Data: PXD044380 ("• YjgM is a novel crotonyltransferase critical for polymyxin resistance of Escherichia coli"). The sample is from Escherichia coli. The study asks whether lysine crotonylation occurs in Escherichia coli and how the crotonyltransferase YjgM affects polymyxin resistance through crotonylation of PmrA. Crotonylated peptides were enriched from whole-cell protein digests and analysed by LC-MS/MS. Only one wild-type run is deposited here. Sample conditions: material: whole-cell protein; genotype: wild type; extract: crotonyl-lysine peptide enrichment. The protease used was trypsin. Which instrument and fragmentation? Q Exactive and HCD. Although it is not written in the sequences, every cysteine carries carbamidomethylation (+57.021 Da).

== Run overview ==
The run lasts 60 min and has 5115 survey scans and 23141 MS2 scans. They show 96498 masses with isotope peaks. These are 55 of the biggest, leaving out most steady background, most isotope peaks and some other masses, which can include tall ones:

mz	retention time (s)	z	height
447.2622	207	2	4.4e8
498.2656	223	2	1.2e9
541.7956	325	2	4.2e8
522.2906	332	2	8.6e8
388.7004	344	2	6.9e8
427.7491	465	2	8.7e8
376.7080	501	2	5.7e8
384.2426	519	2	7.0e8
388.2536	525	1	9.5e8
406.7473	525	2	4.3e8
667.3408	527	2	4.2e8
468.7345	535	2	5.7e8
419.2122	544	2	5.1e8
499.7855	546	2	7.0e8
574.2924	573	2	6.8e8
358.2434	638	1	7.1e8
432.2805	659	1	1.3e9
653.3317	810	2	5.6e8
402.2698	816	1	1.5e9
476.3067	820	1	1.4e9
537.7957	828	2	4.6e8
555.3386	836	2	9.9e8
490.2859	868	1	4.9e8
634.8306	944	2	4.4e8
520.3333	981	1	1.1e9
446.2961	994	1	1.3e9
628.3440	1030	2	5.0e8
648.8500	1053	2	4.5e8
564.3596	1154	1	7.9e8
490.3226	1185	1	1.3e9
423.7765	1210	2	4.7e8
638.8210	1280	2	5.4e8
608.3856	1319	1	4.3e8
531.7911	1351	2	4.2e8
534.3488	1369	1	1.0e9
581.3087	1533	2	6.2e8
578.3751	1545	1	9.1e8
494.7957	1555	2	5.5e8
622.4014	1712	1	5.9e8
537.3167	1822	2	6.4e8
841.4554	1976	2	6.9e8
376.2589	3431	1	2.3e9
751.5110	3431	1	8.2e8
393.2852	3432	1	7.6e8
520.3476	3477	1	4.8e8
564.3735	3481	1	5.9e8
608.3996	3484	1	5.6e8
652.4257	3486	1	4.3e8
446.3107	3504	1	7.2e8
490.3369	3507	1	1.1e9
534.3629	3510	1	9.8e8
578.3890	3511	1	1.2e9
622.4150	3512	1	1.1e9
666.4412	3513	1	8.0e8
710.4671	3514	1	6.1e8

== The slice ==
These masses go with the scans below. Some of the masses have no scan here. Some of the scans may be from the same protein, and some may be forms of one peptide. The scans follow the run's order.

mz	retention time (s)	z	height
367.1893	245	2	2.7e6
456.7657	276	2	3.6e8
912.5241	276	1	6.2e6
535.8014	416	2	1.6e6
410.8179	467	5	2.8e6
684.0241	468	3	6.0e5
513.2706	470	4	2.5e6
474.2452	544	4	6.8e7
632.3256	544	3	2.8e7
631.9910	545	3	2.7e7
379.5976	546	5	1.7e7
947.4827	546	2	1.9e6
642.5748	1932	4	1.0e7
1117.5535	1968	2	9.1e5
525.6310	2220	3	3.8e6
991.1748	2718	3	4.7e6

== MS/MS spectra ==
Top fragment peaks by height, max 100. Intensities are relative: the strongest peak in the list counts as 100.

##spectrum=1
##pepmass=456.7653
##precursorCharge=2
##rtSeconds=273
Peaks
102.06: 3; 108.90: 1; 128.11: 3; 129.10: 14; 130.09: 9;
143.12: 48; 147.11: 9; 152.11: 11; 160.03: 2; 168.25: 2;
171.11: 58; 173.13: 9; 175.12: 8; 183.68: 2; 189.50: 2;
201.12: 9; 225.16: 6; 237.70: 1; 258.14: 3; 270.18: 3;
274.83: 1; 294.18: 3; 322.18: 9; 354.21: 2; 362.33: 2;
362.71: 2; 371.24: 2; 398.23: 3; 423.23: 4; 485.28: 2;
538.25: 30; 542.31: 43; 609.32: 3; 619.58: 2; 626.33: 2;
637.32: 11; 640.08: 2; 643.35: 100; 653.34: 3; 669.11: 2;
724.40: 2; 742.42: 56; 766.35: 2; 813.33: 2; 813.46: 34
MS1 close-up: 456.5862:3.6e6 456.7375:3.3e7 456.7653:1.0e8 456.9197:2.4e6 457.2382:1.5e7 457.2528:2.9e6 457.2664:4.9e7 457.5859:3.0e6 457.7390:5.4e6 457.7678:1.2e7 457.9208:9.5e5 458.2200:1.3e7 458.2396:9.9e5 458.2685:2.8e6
Peptide call: VAVTGNK[Crotonyl]R
Confidence: 99%
Other contenders: none close
Source protein: Large ribosomal subunit protein uL13 (rplM, P0AA12)
Annotation:
| m/z | ion |
|---|---|
| 175.12 | y1 |
| 371.24 | y2 |
| 485.28 | y3 |
| 542.31 | y4 |
| 643.35 | y5 |
| 322.18 | y5(2+) |
| 742.42 | y6 |
| 813.46 | y7 |
| 171.11 | b2 |
| 270.18 | b3 |
| 354.21 | y2-17 |
| 626.33 | y5-17 |
| 724.40 | y6-18 |
| 362.71 | y6-18(2+) |
| 398.23 | y7-18(2+) |
| 143.12 | a2 |
| 173.13 | internal-VT-28 |
| 201.12 | internal-VT |
| 258.14 | internal-VTG |

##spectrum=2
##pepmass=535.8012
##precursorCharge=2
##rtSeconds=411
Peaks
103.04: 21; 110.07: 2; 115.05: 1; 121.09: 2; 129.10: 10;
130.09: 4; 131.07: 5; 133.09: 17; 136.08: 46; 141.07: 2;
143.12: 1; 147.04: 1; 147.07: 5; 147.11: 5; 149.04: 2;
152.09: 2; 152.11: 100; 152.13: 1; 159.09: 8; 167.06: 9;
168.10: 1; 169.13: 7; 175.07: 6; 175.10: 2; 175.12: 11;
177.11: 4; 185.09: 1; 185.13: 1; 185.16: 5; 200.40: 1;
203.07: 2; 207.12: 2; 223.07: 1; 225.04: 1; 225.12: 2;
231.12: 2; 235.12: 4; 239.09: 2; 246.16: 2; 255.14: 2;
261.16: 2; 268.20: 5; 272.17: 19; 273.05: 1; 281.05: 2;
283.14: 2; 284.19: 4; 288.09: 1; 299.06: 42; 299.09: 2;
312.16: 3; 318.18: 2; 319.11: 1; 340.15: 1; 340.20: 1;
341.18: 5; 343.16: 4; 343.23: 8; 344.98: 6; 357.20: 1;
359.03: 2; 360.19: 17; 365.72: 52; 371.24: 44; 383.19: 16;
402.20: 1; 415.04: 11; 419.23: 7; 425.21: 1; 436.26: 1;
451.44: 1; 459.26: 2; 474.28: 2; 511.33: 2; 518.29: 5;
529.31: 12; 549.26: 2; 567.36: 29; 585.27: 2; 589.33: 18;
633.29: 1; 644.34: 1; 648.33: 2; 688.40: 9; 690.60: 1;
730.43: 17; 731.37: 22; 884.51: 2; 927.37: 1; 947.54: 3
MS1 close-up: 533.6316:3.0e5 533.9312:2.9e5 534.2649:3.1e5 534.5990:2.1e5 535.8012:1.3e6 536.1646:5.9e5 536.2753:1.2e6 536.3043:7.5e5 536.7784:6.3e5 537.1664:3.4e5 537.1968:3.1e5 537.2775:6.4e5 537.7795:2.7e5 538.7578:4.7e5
Peptide call: ADK[Crotonyl]VAVTGNK
Confidence: 40%
Other contenders: none close
Source protein: Large ribosomal subunit protein uL13 (rplM, P0AA12), if the peptide is right
Annotation:
| m/z | ion |
|---|---|
| 147.11 | y1 |
| 261.16 | y2 |
| 318.18 | y3 |
| 419.23 | y4 |
| 518.29 | y5 |
| 589.33 | y6 |
| 688.40 | y7 |
| 884.51 | y8 |
| 383.19 | b3 |
| 129.10 | y1-18 |
| 130.09 | y1-17 |
| 402.20 | y4-17 |

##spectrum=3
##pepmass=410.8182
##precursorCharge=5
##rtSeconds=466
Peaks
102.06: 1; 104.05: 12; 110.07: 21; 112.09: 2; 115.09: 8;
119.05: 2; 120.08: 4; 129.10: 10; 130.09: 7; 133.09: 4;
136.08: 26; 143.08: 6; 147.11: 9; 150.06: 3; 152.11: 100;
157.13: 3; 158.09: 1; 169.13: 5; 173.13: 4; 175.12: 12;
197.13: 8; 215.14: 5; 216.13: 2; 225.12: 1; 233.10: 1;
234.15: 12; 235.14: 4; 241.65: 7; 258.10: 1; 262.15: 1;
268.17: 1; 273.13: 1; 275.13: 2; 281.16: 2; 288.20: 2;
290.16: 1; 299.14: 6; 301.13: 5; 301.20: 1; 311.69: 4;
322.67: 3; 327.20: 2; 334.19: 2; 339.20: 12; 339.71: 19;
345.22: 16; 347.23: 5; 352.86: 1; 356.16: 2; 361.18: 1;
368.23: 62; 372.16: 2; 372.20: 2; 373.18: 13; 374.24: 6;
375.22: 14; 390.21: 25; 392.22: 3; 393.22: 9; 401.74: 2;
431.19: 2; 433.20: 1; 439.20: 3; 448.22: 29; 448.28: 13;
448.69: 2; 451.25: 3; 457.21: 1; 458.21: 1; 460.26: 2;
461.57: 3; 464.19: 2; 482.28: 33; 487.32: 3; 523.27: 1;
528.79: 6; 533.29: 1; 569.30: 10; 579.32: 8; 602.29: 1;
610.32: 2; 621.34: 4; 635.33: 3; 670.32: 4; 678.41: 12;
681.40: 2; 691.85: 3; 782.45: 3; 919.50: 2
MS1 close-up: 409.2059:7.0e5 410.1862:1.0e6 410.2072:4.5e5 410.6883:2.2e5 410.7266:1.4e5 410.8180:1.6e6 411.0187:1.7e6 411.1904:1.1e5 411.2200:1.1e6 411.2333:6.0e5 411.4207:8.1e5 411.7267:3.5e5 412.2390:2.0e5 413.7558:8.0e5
Peptide call: RTDK[Crotonyl]VYYHHTGHIGGIK
Confidence: 99%
Other contenders: none close
Source protein: Large ribosomal subunit protein uL13 (rplM, P0AA12)
Annotation:
| m/z | ion |
|---|---|
| 147.11 | y1 |
| 374.24 | y4 |
| 487.32 | y5 |
| 681.40 | y7 |
| 782.45 | y8 |
| 460.26 | y9(2+) |
| 528.79 | y10(2+) |
| 352.86 | y10(3+) |
| 610.32 | y11(2+) |
| 691.85 | y12(2+) |
| 461.57 | y12(3+) |
| 373.18 | b3 |
| 569.30 | b4 |
| 635.33 | b16(3+) |
| 129.10 | y1-18 |
| 130.09 | y1-17 |
| 451.25 | y9-18(2+) |
| 110.07 | imm H |
| 112.09 | imm R-17 |
| 136.08 | imm Y |

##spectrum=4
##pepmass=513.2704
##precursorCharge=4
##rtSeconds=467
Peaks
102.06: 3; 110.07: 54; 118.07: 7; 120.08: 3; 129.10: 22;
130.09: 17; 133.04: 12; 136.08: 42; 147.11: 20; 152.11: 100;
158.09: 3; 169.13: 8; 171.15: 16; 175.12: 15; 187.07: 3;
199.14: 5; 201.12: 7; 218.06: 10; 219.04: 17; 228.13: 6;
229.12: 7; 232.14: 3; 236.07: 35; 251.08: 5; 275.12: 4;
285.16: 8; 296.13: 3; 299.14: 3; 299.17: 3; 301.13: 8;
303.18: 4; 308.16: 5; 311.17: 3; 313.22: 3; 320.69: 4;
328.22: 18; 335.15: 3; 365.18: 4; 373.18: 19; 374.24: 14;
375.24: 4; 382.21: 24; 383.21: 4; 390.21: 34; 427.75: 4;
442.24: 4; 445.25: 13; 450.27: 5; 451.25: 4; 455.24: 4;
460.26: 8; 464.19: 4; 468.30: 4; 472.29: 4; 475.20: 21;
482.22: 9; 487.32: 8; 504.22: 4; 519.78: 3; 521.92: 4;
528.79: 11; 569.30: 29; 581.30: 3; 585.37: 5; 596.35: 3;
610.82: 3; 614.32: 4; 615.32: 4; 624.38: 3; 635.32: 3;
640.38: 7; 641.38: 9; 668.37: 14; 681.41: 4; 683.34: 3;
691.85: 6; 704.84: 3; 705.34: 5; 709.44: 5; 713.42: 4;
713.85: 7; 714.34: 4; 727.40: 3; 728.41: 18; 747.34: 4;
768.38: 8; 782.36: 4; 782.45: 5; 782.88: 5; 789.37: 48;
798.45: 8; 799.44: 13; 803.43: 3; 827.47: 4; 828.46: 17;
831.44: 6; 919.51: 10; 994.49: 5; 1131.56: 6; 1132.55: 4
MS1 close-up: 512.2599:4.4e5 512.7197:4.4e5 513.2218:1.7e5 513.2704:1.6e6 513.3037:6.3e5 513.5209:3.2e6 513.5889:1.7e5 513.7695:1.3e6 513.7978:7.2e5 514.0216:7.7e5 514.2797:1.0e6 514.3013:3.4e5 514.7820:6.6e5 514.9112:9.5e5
The same neutral mass as scan 3, in a different charge state and at about the same time. Recurring here: scan 3's y1, y4, y5, y7, y8, y9(2+), y10(2+) and y12(2+).
Peptide call: RTDK[Crotonyl]VYYHHTGHIGGIK
Confidence: 99%
Other contenders: none close
Source protein: Large ribosomal subunit protein uL13 (rplM, P0AA12)
Annotation:
| m/z | ion |
|---|---|
| 147.11 | y1 |
| 374.24 | y4 |
| 487.32 | y5 |
| 624.38 | y6 |
| 681.41 | y7 |
| 782.45 | y8 |
| 919.51 | y9 |
| 460.26 | y9(2+) |
| 528.79 | y10(2+) |
| 691.85 | y12(2+) |
| 373.18 | b3 |
| 569.30 | b4 |
| 285.16 | b4(2+) |
| 668.37 | b5 |
| 831.44 | b6 |
| 994.49 | b7 |
| 1131.56 | b8 |
| 713.85 | b11(2+) |
| 782.36 | b12(2+) |
| 521.92 | b12(3+) |
| 635.32 | b16(3+) |
| 129.10 | y1-18 |
| 130.09 | y1-17 |
| 451.25 | y9-18(2+) |
| 519.78 | y10-18(2+) |
| 683.34 | y12-17(2+) |
| 704.84 | b11-18(2+) |
| 705.34 | b11-17(2+) |
| 640.38 | a5 |
| 228.13 | internal-IGG |
| 296.13 | internal-HTG |
| 464.19 | internal-YYH |
| 110.07 | imm H |
| 136.08 | imm Y |

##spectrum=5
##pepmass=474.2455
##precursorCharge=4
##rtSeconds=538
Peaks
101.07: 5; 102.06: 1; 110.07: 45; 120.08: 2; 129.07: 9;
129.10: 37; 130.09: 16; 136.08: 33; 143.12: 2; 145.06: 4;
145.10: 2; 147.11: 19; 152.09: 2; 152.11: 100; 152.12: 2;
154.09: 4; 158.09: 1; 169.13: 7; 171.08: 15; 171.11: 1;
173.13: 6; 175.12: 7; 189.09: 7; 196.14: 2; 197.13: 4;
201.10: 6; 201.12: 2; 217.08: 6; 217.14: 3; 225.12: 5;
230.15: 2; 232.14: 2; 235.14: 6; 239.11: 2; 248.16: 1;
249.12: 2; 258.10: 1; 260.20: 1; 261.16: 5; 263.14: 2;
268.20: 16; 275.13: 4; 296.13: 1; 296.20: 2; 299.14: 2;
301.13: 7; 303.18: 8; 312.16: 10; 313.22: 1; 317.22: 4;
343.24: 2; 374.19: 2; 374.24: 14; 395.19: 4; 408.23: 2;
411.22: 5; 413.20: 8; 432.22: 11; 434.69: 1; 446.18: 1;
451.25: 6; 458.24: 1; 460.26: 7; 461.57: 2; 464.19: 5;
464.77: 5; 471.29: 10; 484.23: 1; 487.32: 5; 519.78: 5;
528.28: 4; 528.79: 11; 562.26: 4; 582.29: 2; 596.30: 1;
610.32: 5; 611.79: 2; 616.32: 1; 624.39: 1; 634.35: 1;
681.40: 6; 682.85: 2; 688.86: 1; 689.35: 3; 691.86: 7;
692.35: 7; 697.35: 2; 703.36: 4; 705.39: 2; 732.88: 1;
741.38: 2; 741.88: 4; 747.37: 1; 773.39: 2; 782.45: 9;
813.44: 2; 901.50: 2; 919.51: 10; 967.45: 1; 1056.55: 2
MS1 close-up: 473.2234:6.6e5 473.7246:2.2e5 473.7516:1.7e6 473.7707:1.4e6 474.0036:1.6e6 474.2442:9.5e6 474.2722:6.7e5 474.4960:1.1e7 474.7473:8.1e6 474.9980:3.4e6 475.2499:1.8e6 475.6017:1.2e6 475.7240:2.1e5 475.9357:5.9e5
Against scan 4, the neutral mass is about 156.10 Da lighter. Shared peaks include that scan's y5, y6, y7, y8, y9, y9(2+), y10(2+) and y12(2+). Shifted by that mass: scan 4's b3 to 217.08 (b2 here), b4 to 413.20 (b3 here).
Peptide call: TDK[Crotonyl]VYYHHTGHIGGIK
Confidence: 99%
Other contenders: none close
Source protein: Large ribosomal subunit protein uL13 (rplM, P0AA12)
Annotation:
| m/z | ion |
|---|---|
| 147.11 | y1 |
| 260.20 | y2 |
| 317.22 | y3 |
| 374.24 | y4 |
| 487.32 | y5 |
| 624.39 | y6 |
| 681.40 | y7 |
| 782.45 | y8 |
| 919.51 | y9 |
| 460.26 | y9(2+) |
| 1056.55 | y10 |
| 528.79 | y10(2+) |
| 610.32 | y11(2+) |
| 691.86 | y12(2+) |
| 461.57 | y12(3+) |
| 741.38 | y13(2+) |
| 217.08 | b2 |
| 413.20 | b3 |
| 129.10 | y1-18 |
| 130.09 | y1-17 |
| 901.50 | y9-18 |
| 451.25 | y9-18(2+) |
| 519.78 | y10-18(2+) |
| 682.85 | y12-18(2+) |
| 732.88 | y13-17(2+) |
| 395.19 | b3-18 |
| 189.09 | a2 |
| 411.22 | internal-DK[Crotonyl]V |
| 464.19 | internal-YYH |
| 110.07 | imm H |
| 136.08 | imm Y |

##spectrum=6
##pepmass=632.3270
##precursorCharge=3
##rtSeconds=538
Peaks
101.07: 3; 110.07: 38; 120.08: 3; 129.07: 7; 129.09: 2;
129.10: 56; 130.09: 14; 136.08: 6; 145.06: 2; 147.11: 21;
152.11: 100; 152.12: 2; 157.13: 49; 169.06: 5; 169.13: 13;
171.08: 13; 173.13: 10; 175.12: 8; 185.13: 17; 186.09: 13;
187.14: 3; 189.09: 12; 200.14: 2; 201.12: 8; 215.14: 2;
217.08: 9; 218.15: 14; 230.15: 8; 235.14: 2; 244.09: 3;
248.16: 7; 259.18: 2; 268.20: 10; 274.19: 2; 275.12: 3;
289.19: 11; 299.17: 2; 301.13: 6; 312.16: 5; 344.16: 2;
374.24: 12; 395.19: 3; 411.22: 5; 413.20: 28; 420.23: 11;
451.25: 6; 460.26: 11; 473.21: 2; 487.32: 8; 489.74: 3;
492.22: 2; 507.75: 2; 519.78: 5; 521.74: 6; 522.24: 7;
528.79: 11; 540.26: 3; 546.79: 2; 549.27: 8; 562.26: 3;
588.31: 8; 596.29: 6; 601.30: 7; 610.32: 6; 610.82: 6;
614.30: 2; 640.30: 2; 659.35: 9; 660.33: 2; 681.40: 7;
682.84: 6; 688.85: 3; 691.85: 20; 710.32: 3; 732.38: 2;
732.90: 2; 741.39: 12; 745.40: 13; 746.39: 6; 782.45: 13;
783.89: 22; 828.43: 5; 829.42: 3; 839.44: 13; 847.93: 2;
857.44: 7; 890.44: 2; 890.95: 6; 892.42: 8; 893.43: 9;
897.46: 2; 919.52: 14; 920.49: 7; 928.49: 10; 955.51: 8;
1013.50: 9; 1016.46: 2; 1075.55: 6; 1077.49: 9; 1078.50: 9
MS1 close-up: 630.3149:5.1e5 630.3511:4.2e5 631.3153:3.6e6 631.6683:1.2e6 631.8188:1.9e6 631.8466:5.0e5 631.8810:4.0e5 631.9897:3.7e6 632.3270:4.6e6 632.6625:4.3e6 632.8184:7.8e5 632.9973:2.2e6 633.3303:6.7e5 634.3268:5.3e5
Peptide call: TDK[Crotonyl]VYYHHTGHIGGIK via the M+1 peak
Confidence: 90%
Other contenders: none close
Source protein: Large ribosomal subunit protein uL13 (rplM, P0AA12)
Annotation:
| m/z | ion |
|---|---|
| 147.11 | y1 |
| 374.24 | y4 |
| 487.32 | y5 |
| 681.40 | y7 |
| 782.45 | y8 |
| 919.52 | y9 |
| 460.26 | y9(2+) |
| 528.79 | y10(2+) |
| 610.32 | y11(2+) |
| 691.85 | y12(2+) |
| 741.39 | y13(2+) |
| 839.44 | y14(2+) |
| 217.08 | b2 |
| 413.20 | b3 |
| 129.10 | y1-18 |
| 130.09 | y1-17 |
| 451.25 | y9-18(2+) |
| 519.78 | y10-18(2+) |
| 682.84 | y12-18(2+) |
| 732.38 | y13-18(2+) |
| 395.19 | b3-18 |
| 189.09 | a2 |
| 411.22 | internal-DK[Crotonyl]V |
| 110.07 | imm H |
| 136.08 | imm Y |
| 610.82 | y11(2+) isotope |

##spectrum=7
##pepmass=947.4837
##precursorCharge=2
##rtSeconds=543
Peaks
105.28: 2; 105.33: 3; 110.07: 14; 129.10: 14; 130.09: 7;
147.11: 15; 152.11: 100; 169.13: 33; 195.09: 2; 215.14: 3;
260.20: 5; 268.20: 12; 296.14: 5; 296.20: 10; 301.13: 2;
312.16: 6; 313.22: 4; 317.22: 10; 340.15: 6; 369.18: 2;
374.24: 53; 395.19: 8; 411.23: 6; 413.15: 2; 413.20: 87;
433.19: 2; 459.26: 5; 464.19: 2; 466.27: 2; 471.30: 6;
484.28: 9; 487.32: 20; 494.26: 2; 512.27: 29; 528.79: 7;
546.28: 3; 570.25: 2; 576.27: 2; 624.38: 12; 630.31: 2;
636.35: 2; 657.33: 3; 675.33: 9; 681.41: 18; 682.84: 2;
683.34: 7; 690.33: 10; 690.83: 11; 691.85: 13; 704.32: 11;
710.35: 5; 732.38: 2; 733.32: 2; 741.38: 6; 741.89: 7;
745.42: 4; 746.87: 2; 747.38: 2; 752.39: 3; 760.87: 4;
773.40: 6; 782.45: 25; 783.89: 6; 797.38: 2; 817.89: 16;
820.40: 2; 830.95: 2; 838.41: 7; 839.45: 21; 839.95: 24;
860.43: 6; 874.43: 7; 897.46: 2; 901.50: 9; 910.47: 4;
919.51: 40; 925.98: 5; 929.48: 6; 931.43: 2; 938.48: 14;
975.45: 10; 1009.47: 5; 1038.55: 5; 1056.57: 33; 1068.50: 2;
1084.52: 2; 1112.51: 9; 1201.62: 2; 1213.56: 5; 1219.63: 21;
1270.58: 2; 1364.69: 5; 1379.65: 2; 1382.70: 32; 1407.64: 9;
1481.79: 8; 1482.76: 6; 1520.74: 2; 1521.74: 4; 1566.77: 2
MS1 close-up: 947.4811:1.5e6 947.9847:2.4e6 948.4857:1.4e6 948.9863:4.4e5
The same neutral mass as scan 5, in a different charge state and at about the same time. The peaks in common include scan 5's y6, y7, y8, y9, y10, y10(2+), y12(2+) and y13(2+).
Peptide call: TDK[Crotonyl]VYYHHTGHIGGIK
Confidence: 99%
Other contenders: none close
Source protein: Large ribosomal subunit protein uL13 (rplM, P0AA12)
Annotation:
| m/z | ion |
|---|---|
| 147.11 | y1 |
| 260.20 | y2 |
| 317.22 | y3 |
| 374.24 | y4 |
| 487.32 | y5 |
| 624.38 | y6 |
| 681.41 | y7 |
| 782.45 | y8 |
| 919.51 | y9 |
| 1056.57 | y10 |
| 528.79 | y10(2+) |
| 1219.63 | y11 |
| 1382.70 | y12 |
| 691.85 | y12(2+) |
| 1481.79 | y13 |
| 741.38 | y13(2+) |
| 839.45 | y14(2+) |
| 413.20 | b3 |
| 512.27 | b4 |
| 675.33 | b5 |
| 838.41 | b6 |
| 975.45 | b7 |
| 1112.51 | b8 |
| 1213.56 | b9 |
| 1270.58 | b10 |
| 1407.64 | b11 |
| 704.32 | b11(2+) |
| 1520.74 | b12 |
| 760.87 | b12(2+) |
| 817.89 | b14(2+) |
| 874.43 | b15(2+) |
| 129.10 | y1-18 |
| 130.09 | y1-17 |
| 901.50 | y9-18 |
| 1038.55 | y10-18 |
| 1201.62 | y11-18 |
| 1364.69 | y12-18 |
| 682.84 | y12-18(2+) |
| 683.34 | y12-17(2+) |
| 732.38 | y13-18(2+) |
| 395.19 | b3-18 |
| 494.26 | b4-18 |
| 657.33 | b5-18 |
| 820.40 | b6-18 |
| 484.28 | a4 |
| 1084.52 | a8 |
| 1379.65 | a11 |
| 938.48 | parent-18(2+) |
| 195.09 | internal-GH |
| 268.20 | internal-K[Crotonyl]V-28 |
| 296.14 | internal-HTG |
| 296.20 | internal-K[Crotonyl]V |
| 301.13 | internal-YH |
| 312.16 | internal-DK[Crotonyl] |
| 411.23 | internal-DK[Crotonyl]V |
| 433.19 | internal-HHTG |
| 459.26 | internal-K[Crotonyl]VY |
| 464.19 | internal-YYH |
| 110.07 | imm H |
| 839.95 | y14(2+) isotope |

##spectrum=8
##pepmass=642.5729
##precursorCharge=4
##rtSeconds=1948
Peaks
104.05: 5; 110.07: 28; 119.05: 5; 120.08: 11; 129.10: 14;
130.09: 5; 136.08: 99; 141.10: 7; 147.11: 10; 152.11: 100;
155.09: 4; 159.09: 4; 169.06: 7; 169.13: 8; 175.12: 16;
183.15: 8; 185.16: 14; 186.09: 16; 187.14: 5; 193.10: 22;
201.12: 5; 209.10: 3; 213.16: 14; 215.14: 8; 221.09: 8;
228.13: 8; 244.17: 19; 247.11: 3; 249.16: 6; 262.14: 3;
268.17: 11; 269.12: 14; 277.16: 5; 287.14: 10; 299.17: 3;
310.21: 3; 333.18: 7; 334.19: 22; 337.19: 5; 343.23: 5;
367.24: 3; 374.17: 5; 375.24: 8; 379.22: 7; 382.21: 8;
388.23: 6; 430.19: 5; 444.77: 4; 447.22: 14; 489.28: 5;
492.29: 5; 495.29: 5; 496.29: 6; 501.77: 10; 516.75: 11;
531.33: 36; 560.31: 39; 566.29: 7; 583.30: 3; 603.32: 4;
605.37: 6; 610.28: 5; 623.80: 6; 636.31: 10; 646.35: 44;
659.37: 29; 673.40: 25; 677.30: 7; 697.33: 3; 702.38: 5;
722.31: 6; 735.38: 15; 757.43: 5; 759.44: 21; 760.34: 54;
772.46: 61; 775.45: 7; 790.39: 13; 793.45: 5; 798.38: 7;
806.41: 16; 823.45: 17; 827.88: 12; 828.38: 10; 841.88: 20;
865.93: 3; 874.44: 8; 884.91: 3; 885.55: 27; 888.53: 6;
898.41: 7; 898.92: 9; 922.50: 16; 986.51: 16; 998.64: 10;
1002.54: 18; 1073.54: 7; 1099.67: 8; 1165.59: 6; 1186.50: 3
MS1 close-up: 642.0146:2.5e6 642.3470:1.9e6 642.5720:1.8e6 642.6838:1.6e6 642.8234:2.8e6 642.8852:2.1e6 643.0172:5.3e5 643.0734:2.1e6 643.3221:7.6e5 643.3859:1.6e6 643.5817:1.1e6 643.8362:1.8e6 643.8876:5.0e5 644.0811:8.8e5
Peptide call: HK[Crotonyl]AEYTPHVDTGDYIIVLNADK
Confidence: 99%
Other contenders: none close
Source protein: Large ribosomal subunit protein uL13 (rplM, P0AA12)
Annotation:
| m/z | ion |
|---|---|
| 147.11 | y1 |
| 262.14 | y2 |
| 333.18 | y3 |
| 447.22 | y4 |
| 560.31 | y5 |
| 659.37 | y6 |
| 772.46 | y7 |
| 334.19 | b2 |
| 697.33 | b5 |
| 798.38 | b6 |
| 516.75 | b8(2+) |
| 566.29 | b9(2+) |
| 623.80 | b10(2+) |
| 760.34 | b13(2+) |
| 841.88 | b14(2+) |
| 898.41 | b15(2+) |
| 129.10 | y1-18 |
| 130.09 | y1-17 |
| 430.19 | y4-17 |
| 299.17 | internal-LNA |
| 110.07 | imm H |
| 136.08 | imm Y |

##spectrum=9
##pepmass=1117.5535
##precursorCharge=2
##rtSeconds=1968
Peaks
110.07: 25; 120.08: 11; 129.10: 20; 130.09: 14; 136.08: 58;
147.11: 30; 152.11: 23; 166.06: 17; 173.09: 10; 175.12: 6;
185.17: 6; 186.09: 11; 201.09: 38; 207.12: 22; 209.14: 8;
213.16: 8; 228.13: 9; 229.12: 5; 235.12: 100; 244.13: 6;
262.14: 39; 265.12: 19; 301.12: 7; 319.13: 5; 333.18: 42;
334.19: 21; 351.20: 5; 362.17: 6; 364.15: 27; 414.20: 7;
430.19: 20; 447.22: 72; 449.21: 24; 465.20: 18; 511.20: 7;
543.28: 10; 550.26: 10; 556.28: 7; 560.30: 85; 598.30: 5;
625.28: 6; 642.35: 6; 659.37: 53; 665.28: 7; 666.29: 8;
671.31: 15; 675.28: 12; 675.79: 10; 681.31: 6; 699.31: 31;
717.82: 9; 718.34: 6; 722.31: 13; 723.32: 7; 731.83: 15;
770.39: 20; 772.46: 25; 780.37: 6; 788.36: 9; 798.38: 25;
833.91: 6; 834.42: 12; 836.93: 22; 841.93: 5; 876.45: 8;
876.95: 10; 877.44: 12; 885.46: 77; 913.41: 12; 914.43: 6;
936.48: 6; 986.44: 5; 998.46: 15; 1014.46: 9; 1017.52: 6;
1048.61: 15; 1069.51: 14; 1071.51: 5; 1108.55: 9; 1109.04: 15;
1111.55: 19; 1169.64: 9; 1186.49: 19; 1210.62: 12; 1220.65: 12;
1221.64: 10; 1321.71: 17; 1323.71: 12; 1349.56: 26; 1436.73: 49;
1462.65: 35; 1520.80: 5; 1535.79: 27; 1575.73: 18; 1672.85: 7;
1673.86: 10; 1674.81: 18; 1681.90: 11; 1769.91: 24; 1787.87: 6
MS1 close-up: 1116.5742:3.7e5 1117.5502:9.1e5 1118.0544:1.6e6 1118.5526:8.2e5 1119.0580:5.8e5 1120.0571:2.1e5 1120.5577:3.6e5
Relative to scan 8, the neutral mass is about 333.17 Da lighter. The peaks in common include scan 8's y1, y2, y3, y4, y5, y6 and y7. Moved by the same mass, divided by the ion's charge: that scan's b5 to 364.15 (b3 here), b6 to 465.20 (b4 here), b14(2+) to 675.28 (b12(2+) here), b15(2+) to 731.83 (b13(2+) here).
Peptide call: AEYTPHVDTGDYIIVLNADK
Confidence: 99%
Other contenders: none close
Source protein: Large ribosomal subunit protein uL13 (rplM, P0AA12)
Annotation:
| m/z | ion |
|---|---|
| 147.11 | y1 |
| 262.14 | y2 |
| 333.18 | y3 |
| 447.22 | y4 |
| 560.30 | y5 |
| 659.37 | y6 |
| 772.46 | y7 |
| 1048.61 | y9 |
| 1220.65 | y11 |
| 1321.71 | y12 |
| 1436.73 | y13 |
| 1535.79 | y14 |
| 1672.85 | y15 |
| 836.93 | y15(2+) |
| 1769.91 | y16 |
| 885.46 | y16(2+) |
| 1017.52 | y18(2+) |
| 201.09 | b2 |
| 364.15 | b3 |
| 465.20 | b4 |
| 699.31 | b6 |
| 798.38 | b7 |
| 913.41 | b8 |
| 1014.46 | b9 |
| 1186.49 | b11 |
| 1349.56 | b12 |
| 675.28 | b12(2+) |
| 1462.65 | b13 |
| 731.83 | b13(2+) |
| 1575.73 | b14 |
| 788.36 | b14(2+) |
| 1674.81 | b15 |
| 1787.87 | b16 |
| 129.10 | y1-18 |
| 130.09 | y1-17 |
| 244.13 | y2-18 |
| 430.19 | y4-17 |
| 543.28 | y5-17 |
| 642.35 | y6-17 |
| 876.45 | y16-18(2+) |
| 876.95 | y16-17(2+) |
| 681.31 | b6-18 |
| 780.37 | b7-18 |
| 666.29 | b12-18(2+) |
| 173.09 | a2 |
| 671.31 | a6 |
| 770.39 | a7 |
| 1108.55 | parent-18(2+) |
| 1109.04 | parent-17(2+) |
| 185.17 | internal-IV-28 |
| 186.09 | internal-NA |
| 207.12 | internal-PH-28 |
| 213.16 | internal-IV |
| 228.13 | internal-LN |
| 235.12 | internal-PH |
| 265.12 | internal-YT |
| 301.12 | internal-NAD |
| 334.19 | internal-PHV |
| 362.17 | internal-YTP |
| 414.20 | internal-LNAD |
| 449.21 | internal-PHVD |
| 550.26 | internal-PHVDT |
| 110.07 | imm H |
| 136.08 | imm Y |

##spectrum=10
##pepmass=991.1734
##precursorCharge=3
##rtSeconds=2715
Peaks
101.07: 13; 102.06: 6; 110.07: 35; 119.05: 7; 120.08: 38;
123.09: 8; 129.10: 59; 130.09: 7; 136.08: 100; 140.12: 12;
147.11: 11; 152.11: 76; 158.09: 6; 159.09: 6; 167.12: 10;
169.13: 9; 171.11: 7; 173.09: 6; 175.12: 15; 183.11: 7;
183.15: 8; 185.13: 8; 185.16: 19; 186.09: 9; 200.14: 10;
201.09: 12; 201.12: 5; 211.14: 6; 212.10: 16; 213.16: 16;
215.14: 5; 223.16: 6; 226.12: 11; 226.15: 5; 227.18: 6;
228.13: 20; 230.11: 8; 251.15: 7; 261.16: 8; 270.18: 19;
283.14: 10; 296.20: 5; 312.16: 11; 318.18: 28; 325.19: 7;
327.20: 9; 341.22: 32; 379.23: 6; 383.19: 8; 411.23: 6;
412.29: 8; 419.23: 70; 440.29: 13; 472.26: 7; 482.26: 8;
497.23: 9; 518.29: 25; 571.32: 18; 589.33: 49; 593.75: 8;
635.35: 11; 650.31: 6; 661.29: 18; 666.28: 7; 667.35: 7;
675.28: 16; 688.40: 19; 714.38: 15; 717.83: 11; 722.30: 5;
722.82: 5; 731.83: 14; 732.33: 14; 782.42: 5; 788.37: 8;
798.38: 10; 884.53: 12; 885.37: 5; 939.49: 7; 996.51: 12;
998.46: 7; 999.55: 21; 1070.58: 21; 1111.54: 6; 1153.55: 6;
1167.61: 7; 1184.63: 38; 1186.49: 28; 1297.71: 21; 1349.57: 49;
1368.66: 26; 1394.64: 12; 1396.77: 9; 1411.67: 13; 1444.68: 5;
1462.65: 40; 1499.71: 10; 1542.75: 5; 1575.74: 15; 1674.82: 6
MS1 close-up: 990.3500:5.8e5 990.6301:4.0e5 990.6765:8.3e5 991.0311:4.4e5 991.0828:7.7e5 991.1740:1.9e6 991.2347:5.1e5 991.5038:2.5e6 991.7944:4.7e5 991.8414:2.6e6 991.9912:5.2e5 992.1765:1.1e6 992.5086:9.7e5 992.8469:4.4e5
Against scan 9, the neutral mass is about 737.41 Da heavier. Shared peaks include that scan's b12, b12(2+), b13, b13(2+), b14, b14(2+), b15 and y1. Shifted by that mass: that scan's y2 to 999.55 (y9 here), y3 to 1070.58 (y10 here), y4 to 1184.63 (y11 here), y5 to 1297.71 (y12 here), y6 to 1396.77 (y13 here).
Peptide call: AEYTPHVDTGDYIIVLNADK[Crotonyl]VAVTGNK
Confidence: 99%
Other contenders: none close
Source protein: Large ribosomal subunit protein uL13 (rplM, P0AA12)
Annotation:
| m/z | ion |
|---|---|
| 147.11 | y1 |
| 261.16 | y2 |
| 318.18 | y3 |
| 419.23 | y4 |
| 518.29 | y5 |
| 589.33 | y6 |
| 688.40 | y7 |
| 884.53 | y8 |
| 999.55 | y9 |
| 1070.58 | y10 |
| 1184.63 | y11 |
| 1297.71 | y12 |
| 1396.77 | y13 |
| 201.09 | b2 |
| 798.38 | b7 |
| 1186.49 | b11 |
| 593.75 | b11(2+) |
| 1349.57 | b12 |
| 675.28 | b12(2+) |
| 1462.65 | b13 |
| 731.83 | b13(2+) |
| 1575.74 | b14 |
| 788.37 | b14(2+) |
| 1674.82 | b15 |
| 129.10 | y1-18 |
| 130.09 | y1-17 |
| 571.32 | y6-18 |
| 1167.61 | y11-17 |
| 666.28 | b12-18(2+) |
| 722.82 | b13-18(2+) |
| 173.09 | a2 |
| 158.09 | internal-NA-28 |
| 171.11 | internal-VA |
| 183.11 | internal-VT-18 |
| 185.16 | internal-IV-28 |
| 186.09 | internal-NA |
| 200.14 | internal-LN-28 |
| 201.12 | internal-VT |
| 213.16 | internal-IV |
| 227.18 | internal-II |
| 228.13 | internal-LN |
| 270.18 | internal-VAV |
| 296.20 | internal-K[Crotonyl]V |
| 312.16 | internal-DK[Crotonyl] |
| 327.20 | internal-VLN |
| 383.19 | internal-ADK[Crotonyl] |
| 411.23 | internal-DK[Crotonyl]V |
| 440.29 | internal-IVLN |
| 482.26 | internal-ADK[Crotonyl]V |
| 497.23 | internal-NADK[Crotonyl] |
| 102.06 | imm E |
| 110.07 | imm H |
| 136.08 | imm Y |
| 732.33 | b13(2+) isotope |

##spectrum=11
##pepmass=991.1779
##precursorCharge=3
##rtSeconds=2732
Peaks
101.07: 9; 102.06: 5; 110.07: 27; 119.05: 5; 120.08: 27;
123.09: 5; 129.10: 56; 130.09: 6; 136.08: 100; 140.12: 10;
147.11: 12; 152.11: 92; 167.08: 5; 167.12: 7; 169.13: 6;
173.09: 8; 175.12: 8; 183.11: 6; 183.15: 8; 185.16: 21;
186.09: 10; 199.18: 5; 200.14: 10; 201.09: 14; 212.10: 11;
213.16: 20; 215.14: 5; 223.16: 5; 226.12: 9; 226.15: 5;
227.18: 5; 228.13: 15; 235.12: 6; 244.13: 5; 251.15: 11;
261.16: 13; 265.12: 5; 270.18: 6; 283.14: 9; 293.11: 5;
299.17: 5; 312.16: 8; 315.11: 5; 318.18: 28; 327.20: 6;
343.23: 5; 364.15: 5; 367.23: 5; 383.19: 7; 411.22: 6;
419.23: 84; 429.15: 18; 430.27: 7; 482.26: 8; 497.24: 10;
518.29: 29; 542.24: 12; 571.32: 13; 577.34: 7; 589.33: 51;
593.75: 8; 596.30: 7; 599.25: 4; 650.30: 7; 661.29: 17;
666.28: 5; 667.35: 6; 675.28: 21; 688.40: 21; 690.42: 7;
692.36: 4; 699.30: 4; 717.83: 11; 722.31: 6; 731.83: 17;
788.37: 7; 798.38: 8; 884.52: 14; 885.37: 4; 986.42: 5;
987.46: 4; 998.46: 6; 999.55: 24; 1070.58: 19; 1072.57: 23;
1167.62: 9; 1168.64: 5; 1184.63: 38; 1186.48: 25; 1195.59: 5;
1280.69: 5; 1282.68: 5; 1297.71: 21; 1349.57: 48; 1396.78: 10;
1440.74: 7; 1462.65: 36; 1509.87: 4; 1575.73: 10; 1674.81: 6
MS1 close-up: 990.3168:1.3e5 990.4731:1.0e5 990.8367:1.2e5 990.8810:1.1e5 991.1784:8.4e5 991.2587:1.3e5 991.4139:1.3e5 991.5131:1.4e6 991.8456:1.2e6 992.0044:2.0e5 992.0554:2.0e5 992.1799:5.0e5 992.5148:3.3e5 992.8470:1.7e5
The same precursor as scan 10 and at about the same time. The peaks in common include scan 10's y6, y7, y8, y9, y10, y11, y12 and y13.
Peptide call: AEYTPHVDTGDYIIVLNADK[Crotonyl]VAVTGNK
Confidence: 99%
Other contenders: none close
Source protein: Large ribosomal subunit protein uL13 (rplM, P0AA12)
Annotation:
| m/z | ion |
|---|---|
| 147.11 | y1 |
| 261.16 | y2 |
| 318.18 | y3 |
| 419.23 | y4 |
| 518.29 | y5 |
| 589.33 | y6 |
| 688.40 | y7 |
| 884.52 | y8 |
| 999.55 | y9 |
| 1070.58 | y10 |
| 1184.63 | y11 |
| 1297.71 | y12 |
| 1396.78 | y13 |
| 1509.87 | y14 |
| 201.09 | b2 |
| 364.15 | b3 |
| 699.30 | b6 |
| 798.38 | b7 |
| 593.75 | b11(2+) |
| 1349.57 | b12 |
| 675.28 | b12(2+) |
| 1462.65 | b13 |
| 731.83 | b13(2+) |
| 1575.73 | b14 |
| 788.37 | b14(2+) |
| 1674.81 | b15 |
| 129.10 | y1-18 |
| 130.09 | y1-17 |
| 244.13 | y2-17 |
| 571.32 | y6-18 |
| 1280.69 | y12-17 |
| 666.28 | b12-18(2+) |
| 173.09 | a2 |
| 185.16 | internal-IV-28 |
| 186.09 | internal-NA |
| 199.18 | internal-II-28 |
| 200.14 | internal-LN-28 |
| 213.16 | internal-IV |
| 227.18 | internal-II |
| 228.13 | internal-LN |
| 235.12 | internal-PH |
| 265.12 | internal-YT |
| 270.18 | internal-VAV |
| 293.11 | internal-EY |
| 299.17 | internal-LNA |
| 312.16 | internal-DK[Crotonyl] |
| 327.20 | internal-VLN |
| 367.23 | internal-K[Crotonyl]VA |
| 383.19 | internal-ADK[Crotonyl] |
| 411.22 | internal-DK[Crotonyl]V |
| 482.26 | internal-ADK[Crotonyl]V |
| 497.24 | internal-NADK[Crotonyl] |
| 102.06 | imm E |
| 110.07 | imm H |
| 136.08 | imm Y |

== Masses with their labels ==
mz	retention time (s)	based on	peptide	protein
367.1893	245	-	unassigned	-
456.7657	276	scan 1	VAVTGNK[Crotonyl]R	rplM
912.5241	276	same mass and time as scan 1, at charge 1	VAVTGNK[Crotonyl]R	rplM
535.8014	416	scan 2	ADK[Crotonyl]VAVTGNK (only a guess)	rplM, if the peptide is right
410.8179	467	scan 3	RTDK[Crotonyl]VYYHHTGHIGGIK	rplM
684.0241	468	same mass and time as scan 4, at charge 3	RTDK[Crotonyl]VYYHHTGHIGGIK	rplM
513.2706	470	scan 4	RTDK[Crotonyl]VYYHHTGHIGGIK	rplM
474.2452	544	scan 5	TDK[Crotonyl]VYYHHTGHIGGIK	rplM
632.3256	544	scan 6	TDK[Crotonyl]VYYHHTGHIGGIK via the M+1 peak	rplM
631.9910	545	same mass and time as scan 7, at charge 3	TDK[Crotonyl]VYYHHTGHIGGIK	rplM
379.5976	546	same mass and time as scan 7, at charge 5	TDK[Crotonyl]VYYHHTGHIGGIK	rplM
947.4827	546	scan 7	TDK[Crotonyl]VYYHHTGHIGGIK	rplM
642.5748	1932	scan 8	HK[Crotonyl]AEYTPHVDTGDYIIVLNADK	rplM
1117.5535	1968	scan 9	AEYTPHVDTGDYIIVLNADK	rplM
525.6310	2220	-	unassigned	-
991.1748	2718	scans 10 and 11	AEYTPHVDTGDYIIVLNADK[Crotonyl]VAVTGNK	rplM

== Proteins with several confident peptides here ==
- Scans 1, 3, 4, 5, 6, 7, 8, 9, 10 and 11: 6 peptides of Large ribosomal subunit protein uL13 (rplM, P0AA12). These scans cover residues 40-85 of its 142 residues. Scan 2 may belong here too.